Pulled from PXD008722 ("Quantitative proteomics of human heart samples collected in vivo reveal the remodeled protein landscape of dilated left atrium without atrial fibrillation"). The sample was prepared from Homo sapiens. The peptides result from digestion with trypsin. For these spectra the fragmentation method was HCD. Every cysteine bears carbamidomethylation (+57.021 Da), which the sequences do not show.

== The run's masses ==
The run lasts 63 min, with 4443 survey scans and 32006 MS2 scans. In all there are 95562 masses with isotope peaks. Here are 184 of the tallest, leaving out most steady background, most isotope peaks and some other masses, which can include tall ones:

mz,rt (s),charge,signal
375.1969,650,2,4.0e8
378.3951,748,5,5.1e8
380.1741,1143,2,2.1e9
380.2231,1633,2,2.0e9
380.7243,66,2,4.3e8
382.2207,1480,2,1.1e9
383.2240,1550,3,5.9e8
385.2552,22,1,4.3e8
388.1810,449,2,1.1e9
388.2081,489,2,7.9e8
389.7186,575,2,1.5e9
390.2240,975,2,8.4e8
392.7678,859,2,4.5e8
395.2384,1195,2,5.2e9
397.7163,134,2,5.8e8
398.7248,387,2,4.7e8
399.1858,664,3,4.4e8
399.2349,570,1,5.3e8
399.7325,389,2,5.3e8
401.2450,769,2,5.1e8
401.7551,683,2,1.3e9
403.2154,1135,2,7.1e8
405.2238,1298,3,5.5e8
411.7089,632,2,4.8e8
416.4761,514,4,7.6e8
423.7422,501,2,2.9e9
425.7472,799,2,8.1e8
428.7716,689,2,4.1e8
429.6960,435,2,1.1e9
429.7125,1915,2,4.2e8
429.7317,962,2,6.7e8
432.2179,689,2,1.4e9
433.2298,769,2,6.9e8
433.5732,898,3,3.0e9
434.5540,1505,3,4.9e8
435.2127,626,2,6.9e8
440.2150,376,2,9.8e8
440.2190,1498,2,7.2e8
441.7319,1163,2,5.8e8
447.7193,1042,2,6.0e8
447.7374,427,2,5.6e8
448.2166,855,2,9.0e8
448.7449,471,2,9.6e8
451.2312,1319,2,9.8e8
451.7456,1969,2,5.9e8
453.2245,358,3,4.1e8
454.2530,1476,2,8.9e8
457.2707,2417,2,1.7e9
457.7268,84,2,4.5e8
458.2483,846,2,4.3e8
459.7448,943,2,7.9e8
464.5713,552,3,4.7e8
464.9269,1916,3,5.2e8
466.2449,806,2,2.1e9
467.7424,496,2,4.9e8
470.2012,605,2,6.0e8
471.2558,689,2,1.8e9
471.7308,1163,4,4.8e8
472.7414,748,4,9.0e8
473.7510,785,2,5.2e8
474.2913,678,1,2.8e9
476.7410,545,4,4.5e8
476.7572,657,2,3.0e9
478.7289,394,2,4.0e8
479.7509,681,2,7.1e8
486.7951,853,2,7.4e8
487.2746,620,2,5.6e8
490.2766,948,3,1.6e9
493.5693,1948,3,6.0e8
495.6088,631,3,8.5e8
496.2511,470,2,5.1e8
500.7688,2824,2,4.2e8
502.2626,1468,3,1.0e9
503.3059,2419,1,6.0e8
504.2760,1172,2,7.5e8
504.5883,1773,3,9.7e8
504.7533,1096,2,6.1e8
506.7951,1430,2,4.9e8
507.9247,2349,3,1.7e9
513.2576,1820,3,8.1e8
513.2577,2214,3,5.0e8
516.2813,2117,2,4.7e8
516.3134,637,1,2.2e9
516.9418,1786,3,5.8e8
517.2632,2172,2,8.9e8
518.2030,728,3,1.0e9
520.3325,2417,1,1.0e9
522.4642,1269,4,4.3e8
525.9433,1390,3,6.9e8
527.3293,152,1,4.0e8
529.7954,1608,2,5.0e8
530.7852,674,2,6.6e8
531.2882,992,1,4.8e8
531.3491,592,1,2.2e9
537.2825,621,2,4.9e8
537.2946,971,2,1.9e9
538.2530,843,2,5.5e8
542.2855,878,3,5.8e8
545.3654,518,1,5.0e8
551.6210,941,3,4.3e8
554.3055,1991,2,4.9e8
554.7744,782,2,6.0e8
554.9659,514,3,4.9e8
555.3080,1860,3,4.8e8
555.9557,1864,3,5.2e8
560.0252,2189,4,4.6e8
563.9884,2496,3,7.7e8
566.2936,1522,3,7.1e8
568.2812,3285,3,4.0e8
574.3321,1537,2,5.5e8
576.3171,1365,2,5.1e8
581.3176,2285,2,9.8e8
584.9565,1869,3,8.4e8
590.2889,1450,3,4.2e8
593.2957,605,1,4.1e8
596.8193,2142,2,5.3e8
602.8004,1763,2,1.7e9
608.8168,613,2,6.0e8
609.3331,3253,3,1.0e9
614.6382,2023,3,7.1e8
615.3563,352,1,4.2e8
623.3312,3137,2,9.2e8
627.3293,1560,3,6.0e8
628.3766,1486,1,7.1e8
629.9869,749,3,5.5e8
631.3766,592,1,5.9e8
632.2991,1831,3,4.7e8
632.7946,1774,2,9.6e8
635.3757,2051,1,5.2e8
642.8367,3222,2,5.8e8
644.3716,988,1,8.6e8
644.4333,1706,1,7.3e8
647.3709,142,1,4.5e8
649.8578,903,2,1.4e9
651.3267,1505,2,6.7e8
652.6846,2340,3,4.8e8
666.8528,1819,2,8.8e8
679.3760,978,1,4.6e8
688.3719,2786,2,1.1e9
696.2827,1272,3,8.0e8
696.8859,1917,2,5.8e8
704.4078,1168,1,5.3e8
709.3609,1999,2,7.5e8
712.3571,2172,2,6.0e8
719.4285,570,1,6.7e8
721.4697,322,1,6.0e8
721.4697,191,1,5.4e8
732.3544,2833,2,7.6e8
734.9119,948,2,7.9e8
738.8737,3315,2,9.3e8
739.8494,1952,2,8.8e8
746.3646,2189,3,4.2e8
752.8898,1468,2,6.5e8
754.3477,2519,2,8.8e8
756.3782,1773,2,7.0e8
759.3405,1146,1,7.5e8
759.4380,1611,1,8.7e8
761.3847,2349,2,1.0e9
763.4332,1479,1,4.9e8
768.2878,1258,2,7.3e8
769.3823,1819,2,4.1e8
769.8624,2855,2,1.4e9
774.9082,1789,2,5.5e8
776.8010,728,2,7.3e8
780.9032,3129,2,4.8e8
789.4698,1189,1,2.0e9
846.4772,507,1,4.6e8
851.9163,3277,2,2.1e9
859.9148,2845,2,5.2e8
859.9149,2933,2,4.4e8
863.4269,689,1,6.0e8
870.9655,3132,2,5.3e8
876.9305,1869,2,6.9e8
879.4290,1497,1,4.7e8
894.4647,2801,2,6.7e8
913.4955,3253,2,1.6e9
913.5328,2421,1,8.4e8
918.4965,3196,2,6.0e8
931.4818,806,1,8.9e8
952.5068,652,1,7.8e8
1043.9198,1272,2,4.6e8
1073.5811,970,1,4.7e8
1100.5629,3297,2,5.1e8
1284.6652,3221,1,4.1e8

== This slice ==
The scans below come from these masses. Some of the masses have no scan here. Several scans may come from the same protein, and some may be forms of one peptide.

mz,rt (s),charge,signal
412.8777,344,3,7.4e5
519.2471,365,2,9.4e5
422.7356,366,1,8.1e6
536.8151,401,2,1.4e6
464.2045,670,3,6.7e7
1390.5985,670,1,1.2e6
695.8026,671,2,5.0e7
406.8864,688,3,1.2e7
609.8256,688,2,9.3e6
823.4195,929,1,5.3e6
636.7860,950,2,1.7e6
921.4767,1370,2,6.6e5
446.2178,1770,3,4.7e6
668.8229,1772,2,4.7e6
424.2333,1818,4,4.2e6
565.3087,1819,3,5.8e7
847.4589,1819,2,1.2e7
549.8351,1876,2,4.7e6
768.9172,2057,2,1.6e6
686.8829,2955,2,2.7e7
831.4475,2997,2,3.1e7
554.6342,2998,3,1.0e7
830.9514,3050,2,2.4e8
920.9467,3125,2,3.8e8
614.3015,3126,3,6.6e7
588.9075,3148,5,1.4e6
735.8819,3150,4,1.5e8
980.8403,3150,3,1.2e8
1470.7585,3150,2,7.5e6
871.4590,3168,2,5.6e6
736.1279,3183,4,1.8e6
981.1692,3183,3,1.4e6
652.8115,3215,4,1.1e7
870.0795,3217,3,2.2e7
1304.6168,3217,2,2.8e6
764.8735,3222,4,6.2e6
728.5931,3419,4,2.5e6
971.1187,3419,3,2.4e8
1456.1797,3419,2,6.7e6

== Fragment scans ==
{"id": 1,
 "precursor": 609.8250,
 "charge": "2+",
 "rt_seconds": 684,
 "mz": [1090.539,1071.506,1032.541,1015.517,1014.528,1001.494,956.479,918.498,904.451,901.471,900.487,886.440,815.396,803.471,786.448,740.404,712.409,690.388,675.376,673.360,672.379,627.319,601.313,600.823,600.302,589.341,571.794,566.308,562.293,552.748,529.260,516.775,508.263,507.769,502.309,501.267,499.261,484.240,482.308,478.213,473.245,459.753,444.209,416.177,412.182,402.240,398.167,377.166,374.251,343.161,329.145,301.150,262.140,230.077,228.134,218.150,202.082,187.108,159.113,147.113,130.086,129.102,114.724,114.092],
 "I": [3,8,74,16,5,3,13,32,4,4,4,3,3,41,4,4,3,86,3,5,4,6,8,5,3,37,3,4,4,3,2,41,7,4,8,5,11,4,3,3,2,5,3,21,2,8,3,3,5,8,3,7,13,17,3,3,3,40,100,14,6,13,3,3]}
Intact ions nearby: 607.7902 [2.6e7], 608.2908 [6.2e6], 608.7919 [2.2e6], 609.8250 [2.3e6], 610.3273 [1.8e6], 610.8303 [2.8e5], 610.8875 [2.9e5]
First choice: SVNDLTSQRAK
Match confidence: secure
Source protein: Myosin-7 (MYH7, P12883)
Ions assigned: 129.102 is y_1-H2O, 130.086 is y_1-NH3, 147.113 is y_1, 159.113 is a_2, 187.108 is b_2, 202.082 is internal ND-CO, 218.150 is y_2, 230.077 is internal ND, 301.150 is b_3, 329.145 is internal VND, 343.161 is internal NDL, 374.251 is y_3, 398.167 is b_4-H2O, 402.240 is y_7++, 416.177 is b_4, 444.209 is internal NDLT, 459.753 is y_8++, 473.245 is internal TSQR, 501.267 is a_5, 502.309 is y_4, 507.769 is y_9-H2O++, 508.263 is y_9-NH3++, 516.775 is y_9++, 529.260 is b_5, 566.308 is y_10++, 589.341 is y_5, 600.823 is precursor-H2O++, 601.313 is precursor-NH3++, 672.379 is y_6-H2O, 673.360 is y_6-NH3, 690.388 is y_6, 786.448 is y_7-NH3, 803.471 is y_7, 900.487 is y_8-H2O, 901.471 is y_8-NH3, 918.498 is y_8, 1001.494 is b_9, 1014.528 is y_9-H2O, 1015.517 is y_9-NH3, 1032.541 is y_9

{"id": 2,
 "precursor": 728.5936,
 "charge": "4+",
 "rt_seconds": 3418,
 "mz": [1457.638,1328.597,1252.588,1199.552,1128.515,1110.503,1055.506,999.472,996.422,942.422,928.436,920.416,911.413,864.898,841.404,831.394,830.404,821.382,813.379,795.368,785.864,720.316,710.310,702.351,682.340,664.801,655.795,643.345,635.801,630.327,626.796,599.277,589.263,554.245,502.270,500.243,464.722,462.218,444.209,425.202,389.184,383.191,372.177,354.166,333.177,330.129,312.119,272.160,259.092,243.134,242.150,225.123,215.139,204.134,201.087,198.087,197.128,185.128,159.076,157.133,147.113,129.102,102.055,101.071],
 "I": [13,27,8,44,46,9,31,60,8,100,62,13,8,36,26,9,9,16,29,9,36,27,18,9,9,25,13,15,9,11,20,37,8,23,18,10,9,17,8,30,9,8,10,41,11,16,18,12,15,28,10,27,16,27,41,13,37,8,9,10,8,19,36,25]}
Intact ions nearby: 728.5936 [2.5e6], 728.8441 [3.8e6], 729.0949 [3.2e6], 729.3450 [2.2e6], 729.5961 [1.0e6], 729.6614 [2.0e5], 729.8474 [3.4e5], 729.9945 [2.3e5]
First choice: (pyro)-QLEAEKMELQSALEEAEASLEHEEGK
Match confidence: secure
Source protein: Myosin-7 (MYH7, P12883)
Ions assigned: 101.071 is imm Q, 102.055 is imm E, 129.102 is y_1-H2O, 147.113 is y_1, 157.133 is internal AL-CO, 159.076 is internal SA, 185.128 is internal AL, 197.128 is a_2, 201.087 is internal EA, 204.134 is y_2, 215.139 is internal LE-CO, 225.123 is b_2, 242.150 is internal LQ, 243.134 is internal LE, 259.092 is internal EE, 272.160 is internal SAL, 312.119 is internal EAE-H2O, 330.129 is internal EAE, 333.177 is y_3, 354.166 is b_3, 372.177 is internal LEE, 389.184 is internal EKM, 425.202 is b_4, 444.209 is y_4-H2O, 462.218 is y_4, 464.722 is y_8++, 500.243 is y_9++, 502.270 is internal KMEL, 554.245 is b_5, 599.277 is y_5, 626.796 is b_11-H2O++, 635.801 is b_11++, 655.795 is y_12-H2O++, 664.801 is y_12++, 682.340 is b_6, 710.310 is y_6-H2O, 720.316 is y_13-H2O++, 785.864 is y_14++, 795.368 is b_7-H2O, 813.379 is b_7, 821.382 is y_15++, 841.404 is y_7, 864.898 is y_16++, 911.413 is y_8-NH3, 920.416 is y_17-NH3++, 928.436 is y_8, 942.422 is b_8, 999.472 is y_9, 1055.506 is b_9, 1110.503 is y_10-H2O, 1128.515 is y_10, 1199.552 is y_11, 1252.588 is b_11-H2O, 1328.597 is y_12, 1457.638 is y_13

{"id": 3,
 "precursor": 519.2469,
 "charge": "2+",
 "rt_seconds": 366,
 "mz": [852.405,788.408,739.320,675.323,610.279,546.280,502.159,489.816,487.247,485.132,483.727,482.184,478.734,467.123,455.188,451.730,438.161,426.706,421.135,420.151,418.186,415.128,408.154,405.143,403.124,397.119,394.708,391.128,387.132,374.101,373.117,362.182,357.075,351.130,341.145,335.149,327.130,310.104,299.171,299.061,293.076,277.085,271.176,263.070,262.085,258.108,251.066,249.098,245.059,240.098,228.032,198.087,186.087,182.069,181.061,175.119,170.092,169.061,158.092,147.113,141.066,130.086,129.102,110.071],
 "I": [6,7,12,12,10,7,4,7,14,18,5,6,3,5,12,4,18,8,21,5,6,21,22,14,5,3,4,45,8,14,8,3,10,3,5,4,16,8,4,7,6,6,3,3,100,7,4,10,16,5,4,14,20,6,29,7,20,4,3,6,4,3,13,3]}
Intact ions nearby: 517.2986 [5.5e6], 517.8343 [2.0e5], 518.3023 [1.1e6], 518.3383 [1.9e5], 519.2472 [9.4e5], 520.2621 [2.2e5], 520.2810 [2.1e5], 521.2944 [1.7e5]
First choice: ANLEKM(ox)CR
Match confidence: probable
Source protein: Myosin-7 (MYH7, P12883)
Ions assigned: 158.092 is a_2, 169.061 is b_2-NH3, 175.119 is y_1, 186.087 is b_2, 271.176 is a_3, 299.171 is b_3, 335.149 is y_2, 394.708 is y_6-CH4SO++, 418.186 is y_3-CH4SO, 426.706 is y_6++, 451.730 is y_7-CH4SO++, 482.184 is y_3, 483.727 is y_7++, 487.247 is precursor-CH4SO++, 546.280 is y_4-CH4SO, 610.279 is y_4, 675.323 is y_5-CH4SO, 739.320 is y_5, 788.408 is y_6-CH4SO, 852.405 is y_6

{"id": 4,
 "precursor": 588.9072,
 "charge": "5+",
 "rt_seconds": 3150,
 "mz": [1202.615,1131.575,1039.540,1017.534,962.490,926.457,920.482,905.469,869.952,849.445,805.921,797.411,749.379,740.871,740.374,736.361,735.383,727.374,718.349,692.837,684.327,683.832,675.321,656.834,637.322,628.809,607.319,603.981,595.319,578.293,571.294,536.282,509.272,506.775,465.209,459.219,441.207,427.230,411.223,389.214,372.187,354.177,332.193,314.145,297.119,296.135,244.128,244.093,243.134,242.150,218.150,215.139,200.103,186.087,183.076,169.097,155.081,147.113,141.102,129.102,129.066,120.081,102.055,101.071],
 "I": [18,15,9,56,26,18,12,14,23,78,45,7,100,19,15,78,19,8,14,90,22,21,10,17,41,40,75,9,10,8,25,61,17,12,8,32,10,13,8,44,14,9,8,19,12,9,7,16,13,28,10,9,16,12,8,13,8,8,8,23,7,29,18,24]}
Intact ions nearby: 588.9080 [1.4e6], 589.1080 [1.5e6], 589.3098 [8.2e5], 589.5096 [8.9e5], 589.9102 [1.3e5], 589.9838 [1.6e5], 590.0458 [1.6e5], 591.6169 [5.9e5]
First choice: KDQSPGKGTLEDQIIQANPALEAFGNAK
Match confidence: secure
Source protein: Myosin-7 (MYH7, P12883)
Ions assigned: 101.071 is imm Q, 102.055 is imm E, 120.081 is imm F, 129.102 is y_1-H2O, 141.102 is internal PA-CO, 147.113 is y_1, 155.081 is internal PG, 169.097 is internal PA, 186.087 is internal AN, 200.103 is internal QA, 215.139 is internal TL, 218.150 is y_2, 242.150 is internal QI, 243.134 is internal LE, 244.093 is internal DQ, 244.128 is b_2, 314.145 is internal QAN, 332.193 is y_3, 354.177 is b_3-H2O, 372.187 is b_3, 389.214 is y_4, 411.223 is internal PALE, 427.230 is internal IQAN, 441.207 is b_4-H2O, 459.219 is b_4, 506.775 is b_10++, 509.272 is y_10++, 536.282 is y_5, 571.294 is b_11++, 603.981 is b_17+++, 607.319 is y_6, 628.809 is b_12++, 656.834 is y_13-H2O++, 683.832 is b_13-H2O++, 684.327 is b_13-NH3++, 692.837 is b_13++, 718.349 is y_7-H2O, 736.361 is y_7, 740.374 is b_14-H2O++, 740.871 is b_14-NH3++, 749.379 is b_14++, 797.411 is b_15-NH3++, 805.921 is b_15++, 849.445 is y_8, 869.952 is b_16++, 905.469 is b_17++, 920.482 is y_9, 962.490 is b_18++, 1017.534 is y_10, 1131.575 is y_11, 1202.615 is y_12

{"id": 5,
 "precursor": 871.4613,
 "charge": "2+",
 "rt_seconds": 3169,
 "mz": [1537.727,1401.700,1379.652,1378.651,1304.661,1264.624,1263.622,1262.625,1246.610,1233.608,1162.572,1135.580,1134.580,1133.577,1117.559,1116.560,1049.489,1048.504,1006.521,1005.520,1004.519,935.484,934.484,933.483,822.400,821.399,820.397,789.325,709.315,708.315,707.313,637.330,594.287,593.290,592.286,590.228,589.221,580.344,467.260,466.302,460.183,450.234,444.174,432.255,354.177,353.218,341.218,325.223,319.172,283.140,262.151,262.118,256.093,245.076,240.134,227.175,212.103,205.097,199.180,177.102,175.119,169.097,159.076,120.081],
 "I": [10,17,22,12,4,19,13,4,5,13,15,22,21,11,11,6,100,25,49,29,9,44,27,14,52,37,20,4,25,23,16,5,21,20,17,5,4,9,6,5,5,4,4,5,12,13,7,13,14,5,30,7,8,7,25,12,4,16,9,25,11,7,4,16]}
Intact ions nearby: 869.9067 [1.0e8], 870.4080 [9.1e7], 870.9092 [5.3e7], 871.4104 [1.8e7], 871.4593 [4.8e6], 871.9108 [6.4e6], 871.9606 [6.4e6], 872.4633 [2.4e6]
First choice: ILNPAAIPEGQ(deam)FIDSR
Match confidence: uncertain
Source protein: Myosin-7 (MYH7, P12883), if the peptide is right
Ions assigned: 120.081 is imm F, 175.119 is y_1, 199.180 is a_2, 227.175 is b_2, 240.134 is internal PAA, 262.151 is y_2, 283.140 is internal NPA, 341.218 is b_3, 353.218 is internal PAAI, 354.177 is internal NPAA, 580.344 is b_6, 637.330 is y_5, 1049.489 is y_9, 1162.572 is y_10, 1233.608 is y_11, 1401.700 is y_13

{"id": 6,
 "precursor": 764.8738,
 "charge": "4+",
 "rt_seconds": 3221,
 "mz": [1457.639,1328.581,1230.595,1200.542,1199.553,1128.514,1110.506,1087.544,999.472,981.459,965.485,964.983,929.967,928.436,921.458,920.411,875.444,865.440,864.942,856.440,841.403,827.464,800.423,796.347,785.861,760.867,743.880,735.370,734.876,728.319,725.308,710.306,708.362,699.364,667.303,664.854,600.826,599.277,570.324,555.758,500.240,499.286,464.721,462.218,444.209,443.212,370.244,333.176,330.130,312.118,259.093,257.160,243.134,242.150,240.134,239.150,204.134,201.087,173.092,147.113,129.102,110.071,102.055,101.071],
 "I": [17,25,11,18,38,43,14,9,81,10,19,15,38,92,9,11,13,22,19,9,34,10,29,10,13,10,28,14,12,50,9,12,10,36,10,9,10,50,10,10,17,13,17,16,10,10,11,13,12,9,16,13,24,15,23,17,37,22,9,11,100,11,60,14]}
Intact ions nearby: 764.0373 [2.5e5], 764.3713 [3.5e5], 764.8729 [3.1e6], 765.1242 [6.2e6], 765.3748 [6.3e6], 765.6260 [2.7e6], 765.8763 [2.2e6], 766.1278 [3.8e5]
Compared with scan 2, the neutral mass is about 145.12 Da heavier. The peaks in common include that scan's y_8, y_8++, y_9, y_9++, y_10, y_11, y_13 and y_14++. Moved by the same mass: that scan's b_2 to 370.244 (b_3 here), b_3 to 499.286 (b_4 here), b_4 to 570.324 (b_5 here), b_5 to 699.364 (b_6 here), b_6 to 827.464 (b_7 here).
First choice: KQLEAEKMELQSALEEAEASLEHEEGK
Match confidence: secure
Source protein: Myosin-7 (MYH7, P12883)
Ions assigned: 101.071 is imm Q, 102.055 is imm E, 110.071 is imm H, 129.102 is y_1-H2O, 147.113 is y_1, 173.092 is internal EA-CO, 201.087 is internal EA, 204.134 is y_2, 239.150 is b_2-H2O, 240.134 is b_2-NH3, 242.150 is internal QL, 243.134 is internal LE, 257.160 is b_2, 259.093 is internal EE, 312.118 is internal EAE-H2O, 330.130 is internal EAE, 333.176 is y_3, 370.244 is b_3, 443.212 is internal LEAE, 444.209 is y_4-H2O, 462.218 is y_4, 464.721 is y_8++, 499.286 is b_4, 500.240 is y_9++, 555.758 is y_10-H2O++, 570.324 is b_5, 599.277 is y_5, 699.364 is b_6, 708.362 is b_12++, 710.306 is y_6-H2O, 728.319 is y_6, 734.876 is b_13-H2O++, 735.370 is b_13-NH3++, 743.880 is b_13++, 785.861 is y_14++, 800.423 is b_14++, 827.464 is b_7, 841.403 is y_7, 864.942 is b_15++, 865.440 is b_15++ iso1, 920.411 is y_17-NH3++, 928.436 is y_8, 964.983 is b_17++, 965.485 is b_17++ iso1, 981.459 is y_9-H2O, 999.472 is y_9, 1087.544 is b_9, 1110.506 is y_10-H2O, 1128.514 is y_10, 1199.553 is y_11, 1457.639 is y_13

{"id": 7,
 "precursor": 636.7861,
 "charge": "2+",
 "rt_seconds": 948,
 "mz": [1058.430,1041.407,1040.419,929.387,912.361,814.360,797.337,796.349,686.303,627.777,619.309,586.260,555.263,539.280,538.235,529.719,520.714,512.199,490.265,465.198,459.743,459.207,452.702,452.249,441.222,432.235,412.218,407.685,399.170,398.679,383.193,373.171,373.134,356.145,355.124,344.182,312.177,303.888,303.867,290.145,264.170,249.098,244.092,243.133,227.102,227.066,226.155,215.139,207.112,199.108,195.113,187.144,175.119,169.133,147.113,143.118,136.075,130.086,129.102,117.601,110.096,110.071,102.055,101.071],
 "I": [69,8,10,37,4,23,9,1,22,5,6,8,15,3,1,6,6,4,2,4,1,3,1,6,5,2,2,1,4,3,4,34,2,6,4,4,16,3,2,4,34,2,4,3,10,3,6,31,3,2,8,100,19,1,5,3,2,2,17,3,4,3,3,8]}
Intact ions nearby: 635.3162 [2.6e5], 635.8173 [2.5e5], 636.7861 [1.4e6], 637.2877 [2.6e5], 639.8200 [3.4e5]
First choice: TLEDQMNEHR
Match confidence: secure
Source protein: Myosin-7 (MYH7, P12883)
Ions assigned: 101.071 is imm Q, 102.055 is imm E, 110.071 is imm H, 175.119 is y_1, 187.144 is a_2, 215.139 is b_2, 243.133 is internal LE, 244.092 is internal DQ, 312.177 is y_2, 344.182 is b_3, 355.124 is internal EDQ-H2O, 373.134 is internal EDQ, 398.679 is y_6-H2O++, 399.170 is y_6-NH3++, 407.685 is y_6++, 441.222 is y_3, 459.207 is b_4, 465.198 is y_7++, 520.714 is y_8-H2O++, 529.719 is y_8++, 538.235 is y_4-NH3, 555.263 is y_4, 586.260 is y_9++, 627.777 is precursor-H2O++, 686.303 is y_5, 796.349 is y_6-H2O, 797.337 is y_6-NH3, 814.360 is y_6, 912.361 is y_7-NH3, 929.387 is y_7, 1040.419 is y_8-H2O, 1041.407 is y_8-NH3, 1058.430 is y_8

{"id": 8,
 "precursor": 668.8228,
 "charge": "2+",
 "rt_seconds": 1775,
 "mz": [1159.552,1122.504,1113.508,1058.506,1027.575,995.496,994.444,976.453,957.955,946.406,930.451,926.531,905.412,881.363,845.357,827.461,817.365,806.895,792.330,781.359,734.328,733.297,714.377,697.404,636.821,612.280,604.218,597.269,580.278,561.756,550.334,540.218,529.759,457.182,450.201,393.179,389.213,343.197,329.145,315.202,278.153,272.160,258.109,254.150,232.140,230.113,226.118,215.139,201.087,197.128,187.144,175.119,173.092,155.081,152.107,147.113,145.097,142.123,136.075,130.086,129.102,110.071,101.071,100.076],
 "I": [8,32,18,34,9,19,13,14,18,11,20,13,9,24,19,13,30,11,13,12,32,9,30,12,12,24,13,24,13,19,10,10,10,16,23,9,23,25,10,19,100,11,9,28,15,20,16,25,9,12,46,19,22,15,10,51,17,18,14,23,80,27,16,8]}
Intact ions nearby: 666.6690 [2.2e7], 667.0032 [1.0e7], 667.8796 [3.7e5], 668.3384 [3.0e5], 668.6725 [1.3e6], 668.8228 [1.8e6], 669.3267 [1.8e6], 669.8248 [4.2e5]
First choice: LTGAIM(ox)HFGN(deam)MK
Match confidence: probable
Source protein: Myosin-7 (MYH7, P12883) (or a close relative)
Ions assigned: 110.071 is imm H, 129.102 is y_1-H2O, 130.086 is y_1-NH3, 147.113 is y_1, 187.144 is a_2, 197.128 is b_2-H2O, 215.139 is b_2, 230.113 is internal TGA, 254.150 is b_3-H2O, 272.160 is b_3, 278.153 is y_2, 315.202 is a_4, 343.197 is b_4, 393.179 is y_3, 450.201 is y_4, 457.182 is internal HFGN(deam), 529.759 is y_10-CH4SO++, 561.756 is y_10++, 580.278 is y_11-CH4SO++, 597.269 is y_5, 612.280 is y_11++, 636.821 is precursor-CH4SO++, 734.328 is y_6, 817.365 is y_7-CH4SO, 881.363 is y_7, 930.451 is y_8-CH4SO, 994.444 is y_8, 995.496 is b_10-CH4SO, 1058.506 is y_10-CH4SO, 1122.504 is y_10, 1159.552 is y_11-CH4SO

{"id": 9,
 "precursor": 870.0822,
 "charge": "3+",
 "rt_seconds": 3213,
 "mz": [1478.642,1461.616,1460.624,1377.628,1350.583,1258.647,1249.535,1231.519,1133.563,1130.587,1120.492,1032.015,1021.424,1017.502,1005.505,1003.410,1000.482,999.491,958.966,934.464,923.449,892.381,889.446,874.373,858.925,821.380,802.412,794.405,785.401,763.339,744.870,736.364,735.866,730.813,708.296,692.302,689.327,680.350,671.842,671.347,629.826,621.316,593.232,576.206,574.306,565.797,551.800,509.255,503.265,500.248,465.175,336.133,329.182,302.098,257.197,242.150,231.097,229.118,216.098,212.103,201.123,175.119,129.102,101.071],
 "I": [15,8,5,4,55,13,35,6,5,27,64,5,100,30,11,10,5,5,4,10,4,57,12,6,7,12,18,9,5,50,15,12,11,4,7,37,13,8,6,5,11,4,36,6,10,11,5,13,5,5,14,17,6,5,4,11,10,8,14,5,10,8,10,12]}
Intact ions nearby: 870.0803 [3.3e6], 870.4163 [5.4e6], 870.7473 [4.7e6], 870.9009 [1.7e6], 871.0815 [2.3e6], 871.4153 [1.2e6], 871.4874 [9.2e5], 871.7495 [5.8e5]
First choice: KKMDADLSQLQTEVEEAVQ(deam)ECR
Match confidence: probable
Source protein: Myosin-7 (MYH7, P12883)
Ions assigned: 101.071 is imm Q, 129.102 is b_2++, 175.119 is y_1, 201.123 is internal LS, 216.098 is internal SQ, 229.118 is internal DL, 231.097 is internal TE, 242.150 is internal QL, 257.197 is b_2, 302.098 is internal DAD, 329.182 is internal LSQ, 500.248 is b_9-H2O++, 503.265 is b_4, 509.255 is b_9++, 565.797 is b_10++, 574.306 is b_5, 576.206 is y_4-NH3, 593.232 is y_4, 621.316 is b_11-NH3++, 629.826 is b_11++, 671.347 is b_12-H2O++, 671.842 is b_12-NH3++, 680.350 is b_12++, 689.327 is b_6, 692.302 is y_5, 730.813 is y_12-H2O++, 735.866 is b_13-H2O++, 736.364 is b_13-NH3++, 744.870 is b_13++, 763.339 is y_6, 794.405 is b_14++, 802.412 is b_7, 858.925 is b_15++, 874.373 is y_7-H2O, 889.446 is b_8, 892.381 is y_7, 923.449 is b_16++, 958.966 is b_17++, 999.491 is b_9-H2O, 1000.482 is b_9-NH3, 1003.410 is y_8-H2O, 1017.502 is b_9, 1021.424 is y_8, 1120.492 is y_9, 1130.587 is b_10, 1231.519 is y_10-H2O, 1249.535 is y_10, 1258.647 is b_11, 1350.583 is y_11, 1460.624 is y_12-H2O, 1461.616 is y_12-NH3, 1478.642 is y_12

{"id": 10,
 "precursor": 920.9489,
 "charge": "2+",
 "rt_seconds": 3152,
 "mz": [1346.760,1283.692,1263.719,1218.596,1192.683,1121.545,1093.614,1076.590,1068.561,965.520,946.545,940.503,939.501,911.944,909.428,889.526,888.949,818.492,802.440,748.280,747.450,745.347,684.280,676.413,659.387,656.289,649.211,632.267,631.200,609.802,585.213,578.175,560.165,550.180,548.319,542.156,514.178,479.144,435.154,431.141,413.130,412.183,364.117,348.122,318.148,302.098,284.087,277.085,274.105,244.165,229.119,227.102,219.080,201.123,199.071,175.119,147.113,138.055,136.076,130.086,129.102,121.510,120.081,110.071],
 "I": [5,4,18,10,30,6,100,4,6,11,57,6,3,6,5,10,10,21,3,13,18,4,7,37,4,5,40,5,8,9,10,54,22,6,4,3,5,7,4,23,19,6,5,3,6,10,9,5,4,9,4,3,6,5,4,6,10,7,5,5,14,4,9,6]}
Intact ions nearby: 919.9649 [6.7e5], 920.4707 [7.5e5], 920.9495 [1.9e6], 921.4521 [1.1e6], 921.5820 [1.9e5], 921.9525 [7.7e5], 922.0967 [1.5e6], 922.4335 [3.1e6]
First choice: (ac)-GDSEM(ox)AVFGAAAPYLRK
Match confidence: secure
Source protein: Myosin-7 (MYH7, P12883)
Ions assigned: 120.081 is imm F, 129.102 is y_1-H2O, 130.086 is y_1-NH3, 136.076 is imm Y, 147.113 is y_1, 219.080 is internal M(ox)A, 274.105 is a_3, 277.085 is internal EM(ox), 284.087 is b_3-H2O, 302.098 is b_3, 318.148 is internal M(ox)AV, 348.122 is internal EM(ox)A, 364.117 is internal SEM(ox), 413.130 is b_4-H2O, 431.141 is b_4, 435.154 is internal SEM(ox)A, 479.144 is internal DSEM(ox), 514.178 is b_5-CH4SO, 550.180 is a_5, 560.165 is b_5-H2O, 578.175 is b_5, 585.213 is b_6-CH4SO, 631.200 is b_6-H2O, 649.211 is b_6, 659.387 is y_5-NH3, 676.413 is y_5, 684.280 is b_7-CH4SO, 747.450 is y_6, 748.280 is b_7, 818.492 is y_7, 888.949 is precursor-CH4SO++, 889.526 is y_8, 911.944 is precursor-H2O++, 946.545 is y_9, 1076.590 is y_10-NH3, 1093.614 is y_10, 1192.683 is y_11, 1263.719 is y_12, 1346.760 is y_13-CH4SO

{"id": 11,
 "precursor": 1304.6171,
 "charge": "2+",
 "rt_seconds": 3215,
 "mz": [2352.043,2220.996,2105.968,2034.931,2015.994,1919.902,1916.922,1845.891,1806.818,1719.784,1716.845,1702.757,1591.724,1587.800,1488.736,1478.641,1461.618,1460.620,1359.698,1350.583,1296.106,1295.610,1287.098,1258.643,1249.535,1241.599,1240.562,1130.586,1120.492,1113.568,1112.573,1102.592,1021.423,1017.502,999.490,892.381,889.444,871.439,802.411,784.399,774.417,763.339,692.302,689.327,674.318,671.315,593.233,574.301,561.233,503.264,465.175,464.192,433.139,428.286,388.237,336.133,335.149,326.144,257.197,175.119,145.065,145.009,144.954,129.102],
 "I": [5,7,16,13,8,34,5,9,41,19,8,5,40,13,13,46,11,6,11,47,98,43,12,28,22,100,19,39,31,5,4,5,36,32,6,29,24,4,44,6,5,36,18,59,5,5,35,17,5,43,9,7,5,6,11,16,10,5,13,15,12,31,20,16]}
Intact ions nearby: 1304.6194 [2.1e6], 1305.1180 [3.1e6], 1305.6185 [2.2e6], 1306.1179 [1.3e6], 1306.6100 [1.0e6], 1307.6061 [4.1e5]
The same neutral mass as scan 9, in a different charge state and at about the same time. Shared peaks include that scan's y_5, y_6, y_7, y_8, y_9, y_10, y_11 and y_12.
First choice: KKMDADLSQLQTEVEEAVQ(deam)ECR
Match confidence: probable
Source protein: Myosin-7 (MYH7, P12883)
Ions assigned: 175.119 is y_1, 257.197 is b_2, 335.149 is y_2, 388.237 is b_3, 433.139 is internal MDAD, 464.192 is y_3, 503.264 is b_4, 574.301 is b_5, 593.233 is y_4, 671.315 is b_6-H2O, 689.327 is b_6, 692.302 is y_5, 763.339 is y_6, 774.417 is a_7, 784.399 is b_7-H2O, 802.411 is b_7, 871.439 is b_8-H2O, 889.444 is b_8, 892.381 is y_7, 999.490 is b_9-H2O, 1017.502 is b_9, 1021.423 is y_8, 1102.592 is a_10, 1112.573 is b_10-H2O, 1113.568 is b_10-NH3, 1120.492 is y_9, 1130.586 is b_10, 1240.562 is y_21++, 1249.535 is y_10, 1258.643 is b_11, 1295.610 is precursor-H2O++, 1296.106 is precursor-NH3++, 1350.583 is y_11, 1359.698 is b_12, 1460.620 is y_12-H2O, 1461.618 is y_12-NH3, 1478.641 is y_12, 1488.736 is b_13, 1587.800 is b_14, 1591.724 is y_13, 1702.757 is y_14-NH3, 1716.845 is b_15, 1719.784 is y_14, 1806.818 is y_15, 1845.891 is b_16, 1916.922 is b_17, 1919.902 is y_16, 2015.994 is b_18, 2034.931 is y_17, 2105.968 is y_18, 2220.996 is y_19, 2352.043 is y_20

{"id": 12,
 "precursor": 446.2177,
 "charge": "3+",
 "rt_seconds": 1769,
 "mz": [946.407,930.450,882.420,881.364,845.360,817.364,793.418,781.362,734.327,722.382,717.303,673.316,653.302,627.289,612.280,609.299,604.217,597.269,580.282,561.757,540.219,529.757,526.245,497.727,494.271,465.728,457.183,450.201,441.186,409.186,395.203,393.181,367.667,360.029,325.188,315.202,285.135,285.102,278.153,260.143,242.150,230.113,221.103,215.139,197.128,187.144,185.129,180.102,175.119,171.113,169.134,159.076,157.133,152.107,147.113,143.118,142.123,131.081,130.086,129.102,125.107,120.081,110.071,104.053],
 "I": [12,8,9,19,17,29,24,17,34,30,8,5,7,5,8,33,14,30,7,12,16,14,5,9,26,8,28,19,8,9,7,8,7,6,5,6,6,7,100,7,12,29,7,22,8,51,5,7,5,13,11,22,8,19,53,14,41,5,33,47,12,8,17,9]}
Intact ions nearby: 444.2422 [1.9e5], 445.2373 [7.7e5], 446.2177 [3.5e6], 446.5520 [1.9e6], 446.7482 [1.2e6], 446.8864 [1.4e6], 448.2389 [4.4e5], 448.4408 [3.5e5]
Same neutral mass as scan 8, at another charge and at about the same time. The peaks in common include scan 8's y_2, y_3, y_4, y_5, y_6, y_7, y_10++ and y_11++.
First choice: LTGAIM(ox)HFGN(deam)MK
Match confidence: secure
Source protein: Myosin-7 (MYH7, P12883) (or a close relative)
Ions assigned: 104.053 is imm M, 110.071 is imm H, 120.081 is imm F, 129.102 is y_1-H2O, 130.086 is y_1-NH3, 131.081 is internal TG-CO, 147.113 is y_1, 157.133 is internal AI-CO, 159.076 is internal TG, 185.129 is internal AI, 187.144 is a_2, 197.128 is b_2-H2O, 215.139 is b_2, 230.113 is internal TGA, 242.150 is internal GAI, 260.143 is y_2-H2O, 278.153 is y_2, 285.102 is internal M(ox)H, 285.135 is internal HF, 325.188 is b_4-H2O, 367.667 is y_6++, 393.181 is y_3, 409.186 is y_7-CH4SO++, 441.186 is y_7++, 450.201 is y_4, 457.183 is internal HFGN(deam), 465.728 is y_8-CH4SO++, 497.727 is y_8++, 529.757 is y_10-CH4SO++, 561.757 is y_10++, 580.282 is y_11-CH4SO++, 597.269 is y_5, 612.280 is y_11++, 717.303 is y_6-NH3, 734.327 is y_6, 817.364 is y_7-CH4SO, 881.364 is y_7, 930.450 is y_8-CH4SO

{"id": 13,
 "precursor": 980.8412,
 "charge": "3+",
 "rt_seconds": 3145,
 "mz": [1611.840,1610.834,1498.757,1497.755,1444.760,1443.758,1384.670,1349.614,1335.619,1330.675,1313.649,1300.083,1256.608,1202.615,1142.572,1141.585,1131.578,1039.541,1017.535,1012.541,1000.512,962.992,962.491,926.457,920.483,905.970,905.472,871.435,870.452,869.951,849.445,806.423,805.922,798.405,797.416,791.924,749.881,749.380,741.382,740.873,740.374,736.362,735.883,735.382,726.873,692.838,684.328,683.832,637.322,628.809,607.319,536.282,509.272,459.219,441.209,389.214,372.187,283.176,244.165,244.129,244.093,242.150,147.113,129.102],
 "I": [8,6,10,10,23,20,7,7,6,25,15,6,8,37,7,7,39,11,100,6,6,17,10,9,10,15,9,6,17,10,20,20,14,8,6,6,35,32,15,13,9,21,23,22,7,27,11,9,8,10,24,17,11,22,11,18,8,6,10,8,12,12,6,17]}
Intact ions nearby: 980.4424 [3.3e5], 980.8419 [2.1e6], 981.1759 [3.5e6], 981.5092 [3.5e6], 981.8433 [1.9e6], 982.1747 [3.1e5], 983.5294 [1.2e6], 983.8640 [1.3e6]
Same neutral mass as scan 4, at another charge and at about the same time. The peaks in common include that scan's y_6, y_7, y_8, y_9, y_10, y_10++, y_11 and y_12.
First choice: KDQSPGKGTLEDQIIQANPALEAFGNAK
Match confidence: secure
Source protein: Myosin-7 (MYH7, P12883)
Ions assigned: 129.102 is y_1-H2O, 147.113 is y_1, 242.150 is internal QI, 244.093 is internal DQ, 244.129 is b_2, 283.176 is internal PGK, 372.187 is b_3, 389.214 is y_4, 441.209 is b_4-H2O, 459.219 is b_4, 509.272 is y_10++, 536.282 is y_5, 607.319 is y_6, 628.809 is b_12++, 683.832 is b_13-H2O++, 684.328 is b_13-NH3++, 692.838 is b_13++, 736.362 is y_7, 740.374 is b_14-H2O++, 740.873 is b_14-NH3++, 741.382 is b_7, 749.380 is b_14++, 749.881 is b_14++ iso1, 797.416 is b_15-NH3++, 798.405 is b_8, 805.922 is b_15++, 806.423 is b_15++ iso1, 849.445 is y_8, 869.951 is b_16++, 870.452 is b_16++ iso1, 905.472 is b_17++, 905.970 is b_17++ iso1, 920.483 is y_9, 962.491 is b_18++, 962.992 is b_18++ iso1, 1000.512 is y_10-NH3, 1012.541 is b_10, 1017.535 is y_10, 1131.578 is y_11, 1141.585 is b_11, 1202.615 is y_12, 1256.608 is b_12, 1313.649 is y_13-NH3, 1330.675 is y_13, 1384.670 is b_13, 1443.758 is y_14, 1444.760 is y_14 iso1, 1497.755 is b_14, 1498.757 is b_14 iso1, 1610.834 is b_15, 1611.840 is b_15 iso1

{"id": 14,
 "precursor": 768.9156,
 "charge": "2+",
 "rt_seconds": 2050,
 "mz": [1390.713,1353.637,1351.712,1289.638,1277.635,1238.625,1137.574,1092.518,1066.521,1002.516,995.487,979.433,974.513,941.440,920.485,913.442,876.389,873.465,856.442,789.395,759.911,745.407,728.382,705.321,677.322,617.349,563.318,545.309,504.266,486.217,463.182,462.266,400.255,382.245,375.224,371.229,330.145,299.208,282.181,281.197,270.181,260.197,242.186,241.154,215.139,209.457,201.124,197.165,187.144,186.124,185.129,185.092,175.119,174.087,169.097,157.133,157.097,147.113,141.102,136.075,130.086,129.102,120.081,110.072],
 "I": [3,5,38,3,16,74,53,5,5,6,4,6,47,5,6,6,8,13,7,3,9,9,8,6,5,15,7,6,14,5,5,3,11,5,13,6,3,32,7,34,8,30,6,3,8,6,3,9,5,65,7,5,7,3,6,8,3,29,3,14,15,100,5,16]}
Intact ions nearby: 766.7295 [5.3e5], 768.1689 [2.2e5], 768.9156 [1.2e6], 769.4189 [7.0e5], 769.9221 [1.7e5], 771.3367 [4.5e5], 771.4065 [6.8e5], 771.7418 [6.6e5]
First choice: GKLTYTQQLEDLK
Match confidence: secure
Source protein: Myosin-7 (MYH7, P12883)
Ions assigned: 129.102 is y_1-H2O, 130.086 is y_1-NH3, 136.075 is imm Y, 147.113 is y_1, 169.097 is b_2-NH3, 186.124 is b_2, 187.144 is internal LT-CO, 215.139 is internal LT, 242.186 is y_2-H2O, 260.197 is y_2, 281.197 is b_3-H2O, 282.181 is b_3-NH3, 299.208 is b_3, 375.224 is y_3, 382.245 is b_4-H2O, 400.255 is b_4, 486.217 is internal QLED, 504.266 is y_4, 545.309 is b_5-H2O, 563.318 is b_5, 617.349 is y_5, 728.382 is y_6-NH3, 745.407 is y_6, 759.911 is precursor-H2O++, 856.442 is y_7-NH3, 873.465 is y_7, 920.485 is b_8, 974.513 is y_8, 1137.574 is y_9, 1238.625 is y_10, 1277.635 is b_11, 1351.712 is y_11, 1390.713 is b_12

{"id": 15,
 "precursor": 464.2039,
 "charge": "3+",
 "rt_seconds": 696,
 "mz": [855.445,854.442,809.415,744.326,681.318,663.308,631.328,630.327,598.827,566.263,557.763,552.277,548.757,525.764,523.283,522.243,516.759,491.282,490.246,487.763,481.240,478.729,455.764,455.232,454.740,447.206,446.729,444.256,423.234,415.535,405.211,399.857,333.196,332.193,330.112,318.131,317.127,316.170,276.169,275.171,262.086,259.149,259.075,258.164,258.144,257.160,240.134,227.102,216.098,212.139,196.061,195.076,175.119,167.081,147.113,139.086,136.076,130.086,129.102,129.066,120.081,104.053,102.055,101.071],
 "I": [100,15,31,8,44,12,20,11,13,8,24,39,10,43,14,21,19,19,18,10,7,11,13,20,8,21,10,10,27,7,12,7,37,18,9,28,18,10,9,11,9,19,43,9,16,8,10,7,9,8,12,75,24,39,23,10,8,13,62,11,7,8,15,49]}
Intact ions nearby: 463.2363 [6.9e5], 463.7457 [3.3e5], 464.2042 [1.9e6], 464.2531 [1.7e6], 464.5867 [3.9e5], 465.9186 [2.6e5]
First choice: EM(ox)ASM(ox)KEEFTR
Match confidence: secure
Source protein: Myosin-7 (MYH7, P12883)
Ions assigned: 102.055 is a_1, 104.053 is imm M, 120.081 is imm F, 175.119 is y_1, 259.075 is b_2-H2O, 276.169 is y_2, 330.112 is b_3-H2O, 405.211 is y_6++, 423.234 is y_3, 446.729 is y_7-CH4SO++, 478.729 is y_7++, 490.246 is y_8-CH4SO++, 522.243 is y_8++, 525.764 is y_9-CH4SO++, 548.757 is y_9-H2O++, 552.277 is y_4, 557.763 is y_9++, 663.308 is y_5-H2O, 681.318 is y_5, 809.415 is y_6

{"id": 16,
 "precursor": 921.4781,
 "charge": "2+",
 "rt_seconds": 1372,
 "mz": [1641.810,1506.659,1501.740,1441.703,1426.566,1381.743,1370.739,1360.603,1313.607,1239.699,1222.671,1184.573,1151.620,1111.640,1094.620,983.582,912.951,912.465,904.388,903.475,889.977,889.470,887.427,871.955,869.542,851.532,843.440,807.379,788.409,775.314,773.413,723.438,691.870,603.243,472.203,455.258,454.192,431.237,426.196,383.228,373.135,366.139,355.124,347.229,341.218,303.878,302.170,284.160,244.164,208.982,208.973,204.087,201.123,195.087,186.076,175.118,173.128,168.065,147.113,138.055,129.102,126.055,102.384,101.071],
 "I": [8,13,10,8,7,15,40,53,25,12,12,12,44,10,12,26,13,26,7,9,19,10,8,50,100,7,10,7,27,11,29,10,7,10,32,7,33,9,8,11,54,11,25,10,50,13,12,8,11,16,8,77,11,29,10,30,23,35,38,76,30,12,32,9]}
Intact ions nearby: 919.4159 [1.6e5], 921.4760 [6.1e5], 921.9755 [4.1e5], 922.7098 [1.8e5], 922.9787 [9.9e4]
First choice: TVTVKEDQVMQQNPPK
Match confidence: secure
Source protein: Myosin-7 (MYH7, P12883)
Ions assigned: 101.071 is imm Q, 129.102 is y_1-H2O, 147.113 is y_1, 173.128 is a_2, 201.123 is b_2, 244.164 is y_2, 284.160 is b_3-H2O, 302.170 is b_3, 341.218 is y_3, 355.124 is internal EDQ-H2O, 373.135 is internal EDQ, 383.228 is b_4-H2O, 455.258 is y_4, 472.203 is internal EDQV, 773.413 is b_7, 912.465 is precursor-H2O++, 912.951 is precursor-NH3++, 1184.573 is y_10, 1313.607 is y_11, 1441.703 is y_12, 1501.740 is b_13, 1641.810 is y_14

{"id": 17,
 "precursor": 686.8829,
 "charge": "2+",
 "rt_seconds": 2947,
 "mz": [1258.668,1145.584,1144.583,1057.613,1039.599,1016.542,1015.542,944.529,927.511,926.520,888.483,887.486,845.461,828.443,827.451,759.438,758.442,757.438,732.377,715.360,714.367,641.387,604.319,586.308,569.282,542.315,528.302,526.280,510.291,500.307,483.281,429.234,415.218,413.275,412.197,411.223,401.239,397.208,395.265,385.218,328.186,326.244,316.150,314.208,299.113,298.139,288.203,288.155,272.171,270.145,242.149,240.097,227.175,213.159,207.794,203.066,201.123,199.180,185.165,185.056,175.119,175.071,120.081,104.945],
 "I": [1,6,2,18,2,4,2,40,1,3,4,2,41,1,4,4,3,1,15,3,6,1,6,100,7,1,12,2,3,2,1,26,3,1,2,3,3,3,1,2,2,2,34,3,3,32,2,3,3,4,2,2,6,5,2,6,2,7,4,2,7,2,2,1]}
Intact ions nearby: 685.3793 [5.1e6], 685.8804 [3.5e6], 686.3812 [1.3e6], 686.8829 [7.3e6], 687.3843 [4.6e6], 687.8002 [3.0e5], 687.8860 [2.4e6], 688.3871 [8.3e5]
First choice: DSLLVIQW(ox)NIR
Match confidence: favoured
Source protein: Myosin-7 (MYH7, P12883), if the peptide is right
Ions assigned: 175.071 is a_2, 175.119 is y_1, 185.056 is b_2-H2O, 185.165 is internal LV-CO, 199.180 is internal LL-CO, 201.123 is internal SL, 203.066 is b_2, 213.159 is internal LV, 227.175 is internal LL, 242.149 is internal IQ, 288.155 is a_3, 288.203 is y_2, 298.139 is b_3-H2O, 314.208 is internal SLL, 316.150 is b_3, 326.244 is internal LLV, 385.218 is y_3-NH3, 401.239 is a_4, 411.223 is b_4-H2O, 413.275 is internal SLLV, 429.234 is b_4, 500.307 is a_5, 510.291 is b_5-H2O, 528.302 is b_5, 586.308 is y_4-H2O, 604.319 is y_4, 641.387 is b_6, 732.377 is y_5, 845.461 is y_6, 927.511 is y_7-NH3, 944.529 is y_7, 1057.613 is y_8

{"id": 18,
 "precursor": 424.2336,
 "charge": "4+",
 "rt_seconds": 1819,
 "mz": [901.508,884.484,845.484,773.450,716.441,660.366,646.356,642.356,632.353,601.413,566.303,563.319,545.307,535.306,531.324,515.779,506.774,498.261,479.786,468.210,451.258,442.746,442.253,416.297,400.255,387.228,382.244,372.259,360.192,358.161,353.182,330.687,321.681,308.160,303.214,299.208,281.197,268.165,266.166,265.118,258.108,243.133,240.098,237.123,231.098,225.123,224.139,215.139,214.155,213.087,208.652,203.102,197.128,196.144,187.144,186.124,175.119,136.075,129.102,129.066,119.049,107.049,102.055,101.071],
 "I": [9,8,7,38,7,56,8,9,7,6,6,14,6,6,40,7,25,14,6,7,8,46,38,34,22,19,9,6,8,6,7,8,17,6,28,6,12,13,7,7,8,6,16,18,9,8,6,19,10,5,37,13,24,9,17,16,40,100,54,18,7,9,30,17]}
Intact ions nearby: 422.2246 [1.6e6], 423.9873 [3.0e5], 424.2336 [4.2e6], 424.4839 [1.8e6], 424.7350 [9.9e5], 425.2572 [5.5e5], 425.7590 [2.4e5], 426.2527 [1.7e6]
Compared with scan 14, the neutral mass is about 157.09 Da heavier. Recurring here: that scan's b_2, b_3, b_4 and b_5.
First choice: GKLTYTQ(deam)QLEDLKR
Match confidence: secure
Source protein: Myosin-7 (MYH7, P12883)
Ions assigned: 101.071 is imm Q, 102.055 is imm E, 136.075 is imm Y, 175.119 is y_1, 186.124 is b_2, 187.144 is internal LT-CO, 197.128 is internal LT-H2O, 203.102 is internal TQ(deam)-CO, 208.652 is y_3++, 213.087 is internal TQ(deam)-H2O, 215.139 is internal LT, 225.123 is internal LE-H2O, 231.098 is internal TQ(deam), 237.123 is internal TY-CO, 243.133 is internal LE, 258.108 is internal Q(deam)Q, 265.118 is internal TY, 266.166 is y_4++, 281.197 is b_3-H2O, 299.208 is b_3, 303.214 is y_2, 321.681 is y_5-H2O++, 330.687 is y_5++, 358.161 is internal LED, 372.259 is a_4, 382.244 is b_4-H2O, 387.228 is y_6++, 400.255 is b_4, 416.297 is y_3, 442.253 is y_7-H2O++, 442.746 is y_7-NH3++, 451.258 is y_7++, 506.774 is y_8-H2O++, 515.779 is y_8++, 531.324 is y_4, 545.307 is b_5-H2O, 563.319 is b_5, 566.303 is y_9++, 642.356 is y_5-H2O, 646.356 is b_6-H2O, 660.366 is y_5, 773.450 is y_6, 884.484 is y_7-NH3, 901.508 is y_7

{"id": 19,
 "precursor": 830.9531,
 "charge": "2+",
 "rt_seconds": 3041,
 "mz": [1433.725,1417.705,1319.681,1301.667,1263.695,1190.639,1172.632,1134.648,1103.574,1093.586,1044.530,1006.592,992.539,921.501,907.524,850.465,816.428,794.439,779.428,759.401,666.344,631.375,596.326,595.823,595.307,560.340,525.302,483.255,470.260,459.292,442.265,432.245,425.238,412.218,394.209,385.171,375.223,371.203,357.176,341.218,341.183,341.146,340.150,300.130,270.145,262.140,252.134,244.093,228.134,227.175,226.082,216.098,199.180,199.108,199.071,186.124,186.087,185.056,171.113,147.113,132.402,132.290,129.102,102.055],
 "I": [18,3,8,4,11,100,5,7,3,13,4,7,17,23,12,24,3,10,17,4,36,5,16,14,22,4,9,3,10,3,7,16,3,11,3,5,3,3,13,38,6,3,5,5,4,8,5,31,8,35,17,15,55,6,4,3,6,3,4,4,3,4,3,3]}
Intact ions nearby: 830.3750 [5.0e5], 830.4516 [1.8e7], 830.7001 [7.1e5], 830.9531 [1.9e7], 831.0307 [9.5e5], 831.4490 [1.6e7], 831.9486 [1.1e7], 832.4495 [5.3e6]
First choice: GQNVQQVIYATGALAK
Match confidence: probable
Source protein: Myosin-7 (MYH7, P12883)
Ions assigned: 129.102 is y_1-H2O, 147.113 is y_1, 186.087 is b_2, 300.130 is b_3, 442.265 is y_5-NH3, 459.292 is y_5, 560.340 is y_6, 631.375 is y_7, 794.439 is y_8, 907.524 is y_9, 1006.592 is y_10, 1134.648 is y_11

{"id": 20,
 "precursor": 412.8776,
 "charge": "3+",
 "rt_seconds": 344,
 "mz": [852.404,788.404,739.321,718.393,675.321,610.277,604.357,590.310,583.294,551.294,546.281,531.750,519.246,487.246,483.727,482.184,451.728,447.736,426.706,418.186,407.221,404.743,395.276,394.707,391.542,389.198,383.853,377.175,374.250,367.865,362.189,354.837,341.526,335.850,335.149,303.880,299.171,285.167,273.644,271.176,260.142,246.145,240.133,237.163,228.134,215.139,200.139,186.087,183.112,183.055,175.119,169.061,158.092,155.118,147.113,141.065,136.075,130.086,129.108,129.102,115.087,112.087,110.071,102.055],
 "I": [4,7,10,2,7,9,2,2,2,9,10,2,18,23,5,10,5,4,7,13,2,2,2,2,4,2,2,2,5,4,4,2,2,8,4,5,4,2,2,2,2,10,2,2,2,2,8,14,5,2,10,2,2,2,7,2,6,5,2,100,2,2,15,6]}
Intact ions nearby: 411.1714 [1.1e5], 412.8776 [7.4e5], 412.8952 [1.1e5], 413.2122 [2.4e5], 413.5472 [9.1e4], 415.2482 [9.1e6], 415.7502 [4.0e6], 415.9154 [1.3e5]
Against scan 3, the neutral mass is about 199.13 Da heavier. Shared peaks include that scan's y_1, y_2, y_3, y_4, y_5, y_6, y_6++ and y_7++.
First choice: AKANLEKM(ox)CR
Match confidence: secure
Source protein: Myosin-7 (MYH7, P12883)
Ions assigned: 102.055 is imm E, 112.087 is imm R-NH3, 158.092 is y_1-NH3, 175.119 is y_1, 183.112 is b_2-NH3, 200.139 is b_2, 271.176 is b_3, 299.171 is internal ANL, 335.149 is y_2, 389.198 is y_9+++, 391.542 is precursor-CH4SO+++, 394.707 is y_6-CH4SO++, 418.186 is y_3-CH4SO, 426.706 is y_6++, 451.728 is y_7-CH4SO++, 482.184 is y_3, 483.727 is y_7++, 487.246 is y_8-CH4SO++, 519.246 is y_8++, 531.750 is b_9++, 546.281 is y_4-CH4SO, 551.294 is y_9-CH4SO++, 583.294 is y_9++, 610.277 is y_4, 675.321 is y_5-CH4SO, 739.321 is y_5, 788.404 is y_6-CH4SO, 852.404 is y_6

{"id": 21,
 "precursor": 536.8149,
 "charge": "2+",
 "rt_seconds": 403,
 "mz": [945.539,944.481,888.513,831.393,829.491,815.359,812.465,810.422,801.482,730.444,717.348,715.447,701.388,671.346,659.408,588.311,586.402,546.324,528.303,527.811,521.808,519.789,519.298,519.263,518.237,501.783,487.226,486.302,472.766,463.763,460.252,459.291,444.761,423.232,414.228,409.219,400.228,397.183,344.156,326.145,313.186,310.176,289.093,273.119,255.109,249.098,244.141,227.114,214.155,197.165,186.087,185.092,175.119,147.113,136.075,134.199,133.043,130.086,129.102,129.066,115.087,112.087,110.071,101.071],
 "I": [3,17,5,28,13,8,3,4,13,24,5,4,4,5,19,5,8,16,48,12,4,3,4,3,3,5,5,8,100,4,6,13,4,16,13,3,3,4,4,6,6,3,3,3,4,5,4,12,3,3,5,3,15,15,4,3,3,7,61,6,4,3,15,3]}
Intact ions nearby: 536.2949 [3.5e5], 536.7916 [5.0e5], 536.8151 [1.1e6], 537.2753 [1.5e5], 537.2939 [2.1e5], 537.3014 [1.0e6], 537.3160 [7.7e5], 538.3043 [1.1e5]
First choice: SRNEALRVK
Match confidence: secure
Source protein: Myosin-7 (MYH7, P12883)
Ions assigned: 112.087 is imm R-NH3, 129.102 is y_1-H2O, 130.086 is y_1-NH3, 147.113 is y_1, 227.114 is b_2-NH3, 244.141 is b_2, 414.228 is b_7++, 463.763 is b_8++, 487.226 is b_4, 527.811 is precursor-H2O++, 528.303 is precursor-NH3++, 586.402 is y_5, 671.346 is b_6, 715.447 is y_6, 810.422 is b_7-NH3, 812.465 is y_7-NH3, 829.491 is y_7
Likely also present: KLNEQSPTR, charge 2, m/z 536.79; its peaks: 175.119 is y_1, 460.252 is y_4, 588.311 is y_5, 717.348 is y_6, 831.393 is y_7, 944.481 is y_8

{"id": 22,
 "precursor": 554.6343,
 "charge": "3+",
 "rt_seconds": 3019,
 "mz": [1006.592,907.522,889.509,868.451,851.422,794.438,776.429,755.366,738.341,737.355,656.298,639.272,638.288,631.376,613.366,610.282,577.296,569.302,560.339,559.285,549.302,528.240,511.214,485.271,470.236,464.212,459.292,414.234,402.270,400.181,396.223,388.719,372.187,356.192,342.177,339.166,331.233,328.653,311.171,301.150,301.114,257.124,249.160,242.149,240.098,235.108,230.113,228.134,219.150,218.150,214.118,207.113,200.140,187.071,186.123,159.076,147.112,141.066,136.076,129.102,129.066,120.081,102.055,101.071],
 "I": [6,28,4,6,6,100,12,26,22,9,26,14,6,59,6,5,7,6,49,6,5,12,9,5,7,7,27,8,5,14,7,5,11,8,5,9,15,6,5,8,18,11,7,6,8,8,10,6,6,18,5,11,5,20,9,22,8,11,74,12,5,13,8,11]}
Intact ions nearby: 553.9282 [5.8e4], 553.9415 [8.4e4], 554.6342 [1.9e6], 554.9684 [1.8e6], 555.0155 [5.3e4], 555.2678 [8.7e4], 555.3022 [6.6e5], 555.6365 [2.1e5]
Compared with scan 19, the neutral mass is about 0.99 Da heavier. The peaks in common include that scan's y_1, y_5, y_6, y_7, y_8, y_9 and y_10. Moved by the same mass: scan 19's b_2 to 187.071, b_3 to 301.114.
First choice: GQ(deam)NVQQVIYATGALAK
Match confidence: probable
Source protein: Myosin-7 (MYH7, P12883)
Ions assigned: 101.071 is imm Q, 129.066 is internal GA, 129.102 is y_1-H2O, 136.076 is imm Y, 147.112 is y_1, 159.076 is a_2, 186.123 is internal NV-CO, 187.071 is b_2, 200.140 is y_2-H2O, 207.113 is internal YA-CO, 214.118 is internal NV, 218.150 is y_2, 228.134 is internal VQ, 230.113 is internal ATG, 235.108 is internal YA, 242.149 is internal GAL, 257.124 is internal QQ, 301.114 is b_3, 301.150 is internal ATGA, 331.233 is y_3, 342.177 is internal NVQ, 356.192 is internal VQQ, 372.187 is a_4, 388.719 is y_8-H2O++, 400.181 is b_4, 402.270 is y_4, 459.292 is y_5, 470.236 is internal NVQQ, 511.214 is b_5-NH3, 528.240 is b_5, 560.339 is y_6, 613.366 is y_7-H2O, 631.376 is y_7, 638.288 is b_6-H2O, 639.272 is b_6-NH3, 656.298 is b_6, 737.355 is b_7-H2O, 738.341 is b_7-NH3, 755.366 is b_7, 776.429 is y_8-H2O, 794.438 is y_8, 851.422 is b_8-NH3, 868.451 is b_8, 889.509 is y_9-H2O, 907.522 is y_9, 1006.592 is y_10

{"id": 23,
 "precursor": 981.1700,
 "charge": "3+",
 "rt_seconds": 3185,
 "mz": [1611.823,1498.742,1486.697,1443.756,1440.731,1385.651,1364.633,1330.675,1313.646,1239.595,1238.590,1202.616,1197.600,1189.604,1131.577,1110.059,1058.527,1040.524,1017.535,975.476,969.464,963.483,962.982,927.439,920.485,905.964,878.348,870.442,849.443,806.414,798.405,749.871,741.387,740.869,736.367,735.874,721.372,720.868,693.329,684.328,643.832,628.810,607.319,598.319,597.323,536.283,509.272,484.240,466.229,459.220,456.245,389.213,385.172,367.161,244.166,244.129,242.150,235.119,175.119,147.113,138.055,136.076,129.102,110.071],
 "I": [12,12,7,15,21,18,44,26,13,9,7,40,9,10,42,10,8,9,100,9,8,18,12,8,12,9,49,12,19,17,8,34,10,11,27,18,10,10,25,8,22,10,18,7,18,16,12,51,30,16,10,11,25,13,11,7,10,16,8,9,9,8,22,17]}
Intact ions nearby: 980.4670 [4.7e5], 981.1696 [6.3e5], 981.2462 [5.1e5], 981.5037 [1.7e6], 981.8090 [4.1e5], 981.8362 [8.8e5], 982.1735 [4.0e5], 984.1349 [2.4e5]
Relative to scan 13, the neutral mass is about 0.99 Da heavier. Recurring here: that scan's y_8, y_9, y_10, y_10++, y_11, y_12, y_13 and y_14. Moved by the same mass, divided by the ion's charge: that scan's b_13 to 1385.651, b_13++ to 693.329, b_14 to 1498.742, b_14++ to 749.871, b_15 to 1611.823.
First choice: KDQSPGKGTLEDQ(deam)IIQANPALEAFGNAK
Match confidence: secure
Source protein: Myosin-7 (MYH7, P12883)
Ions assigned: 129.102 is y_1-H2O, 147.113 is y_1, 242.150 is internal IQ, 244.129 is b_2, 389.213 is y_4, 459.220 is b_4, 509.272 is y_10++, 536.283 is y_5, 607.319 is y_6, 628.810 is b_12++, 684.328 is b_13-H2O++, 693.329 is b_13++, 736.367 is y_7, 740.869 is b_14-H2O++, 741.387 is b_7, 749.871 is b_14++, 798.405 is b_8, 806.414 is b_15++, 849.443 is y_8, 870.442 is b_16++, 905.964 is b_17++, 920.485 is y_9, 962.982 is b_18++, 963.483 is b_18++ iso1, 1017.535 is y_10, 1131.577 is y_11, 1202.616 is y_12, 1238.590 is b_12-H2O, 1239.595 is b_12-H2O iso1, 1313.646 is y_13-NH3, 1330.675 is y_13, 1385.651 is b_13, 1443.756 is y_14, 1498.742 is b_14, 1611.823 is b_15

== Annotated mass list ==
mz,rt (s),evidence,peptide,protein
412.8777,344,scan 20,AKANLEKM(ox)CR,MYH7
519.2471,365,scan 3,ANLEKM(ox)CR,MYH7
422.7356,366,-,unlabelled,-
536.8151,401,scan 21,SRNEALRVK,MYH7
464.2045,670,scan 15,EM(ox)ASM(ox)KEEFTR,MYH7
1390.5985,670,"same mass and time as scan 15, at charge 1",EM(ox)ASM(ox)KEEFTR,MYH7
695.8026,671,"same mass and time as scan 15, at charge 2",EM(ox)ASM(ox)KEEFTR,MYH7
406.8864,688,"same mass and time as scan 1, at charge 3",SVNDLTSQRAK,MYH7
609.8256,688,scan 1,SVNDLTSQRAK,MYH7
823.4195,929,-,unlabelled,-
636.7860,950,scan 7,TLEDQMNEHR,MYH7
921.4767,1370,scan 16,TVTVKEDQVMQQNPPK,MYH7
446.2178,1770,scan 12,LTGAIM(ox)HFGN(deam)MK,MYH7 (or a close relative)
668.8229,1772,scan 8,LTGAIM(ox)HFGN(deam)MK,MYH7 (or a close relative)
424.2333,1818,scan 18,GKLTYTQ(deam)QLEDLKR,MYH7
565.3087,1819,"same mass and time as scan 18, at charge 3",GKLTYTQ(deam)QLEDLKR,MYH7
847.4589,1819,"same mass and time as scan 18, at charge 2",GKLTYTQ(deam)QLEDLKR,MYH7
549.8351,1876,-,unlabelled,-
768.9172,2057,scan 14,GKLTYTQQLEDLK,MYH7
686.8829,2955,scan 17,DSLLVIQW(ox)NIR (uncertain),"MYH7, if the peptide is right"
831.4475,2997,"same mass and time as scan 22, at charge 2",GQ(deam)NVQQVIYATGALAK,MYH7
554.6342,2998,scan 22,GQ(deam)NVQQVIYATGALAK,MYH7
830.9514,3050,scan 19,GQNVQQVIYATGALAK,MYH7
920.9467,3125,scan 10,(ac)-GDSEM(ox)AVFGAAAPYLRK,MYH7
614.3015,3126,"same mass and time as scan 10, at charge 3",(ac)-GDSEM(ox)AVFGAAAPYLRK,MYH7
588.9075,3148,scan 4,KDQSPGKGTLEDQIIQANPALEAFGNAK,MYH7
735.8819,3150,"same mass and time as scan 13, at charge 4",KDQSPGKGTLEDQIIQANPALEAFGNAK,MYH7
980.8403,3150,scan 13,KDQSPGKGTLEDQIIQANPALEAFGNAK,MYH7
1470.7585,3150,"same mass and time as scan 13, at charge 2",KDQSPGKGTLEDQIIQANPALEAFGNAK,MYH7
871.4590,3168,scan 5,ILNPAAIPEGQ(deam)FIDSR (only a guess),"MYH7, if the peptide is right"
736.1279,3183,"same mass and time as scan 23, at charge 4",KDQSPGKGTLEDQ(deam)IIQANPALEAFGNAK,MYH7
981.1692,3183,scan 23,KDQSPGKGTLEDQ(deam)IIQANPALEAFGNAK,MYH7
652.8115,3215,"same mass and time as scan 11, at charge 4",KKMDADLSQLQTEVEEAVQ(deam)ECR,MYH7
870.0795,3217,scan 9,KKMDADLSQLQTEVEEAVQ(deam)ECR,MYH7
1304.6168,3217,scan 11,KKMDADLSQLQTEVEEAVQ(deam)ECR,MYH7
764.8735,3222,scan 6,KQLEAEKMELQSALEEAEASLEHEEGK,MYH7
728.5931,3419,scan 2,(pyro)-QLEAEKMELQSALEEAEASLEHEEGK,MYH7
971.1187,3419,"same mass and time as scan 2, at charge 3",(pyro)-QLEAEKMELQSALEEAEASLEHEEGK,MYH7
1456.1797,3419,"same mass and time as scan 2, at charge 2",(pyro)-QLEAEKMELQSALEEAEASLEHEEGK,MYH7

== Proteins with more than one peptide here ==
- Scans 1, 2, 3, 4, 6, 7, 8, 9, 10, 11, 12, 13, 14, 15, 16, 18, 19, 20, 21, 22 and 23: 16 peptides of Myosin-7 (MYH7, P12883). These scans cover residues 2-18, 68-83, 207-234, 352-363, 414-429, 848-858, 1241-1260, 1269-1279, 1304-1317, 1531-1557, 1607-1615 and 1728-1749 of its 1935 residues. 1 of the peptides could also come from a close relative. Scans 5 and 17 may belong here too.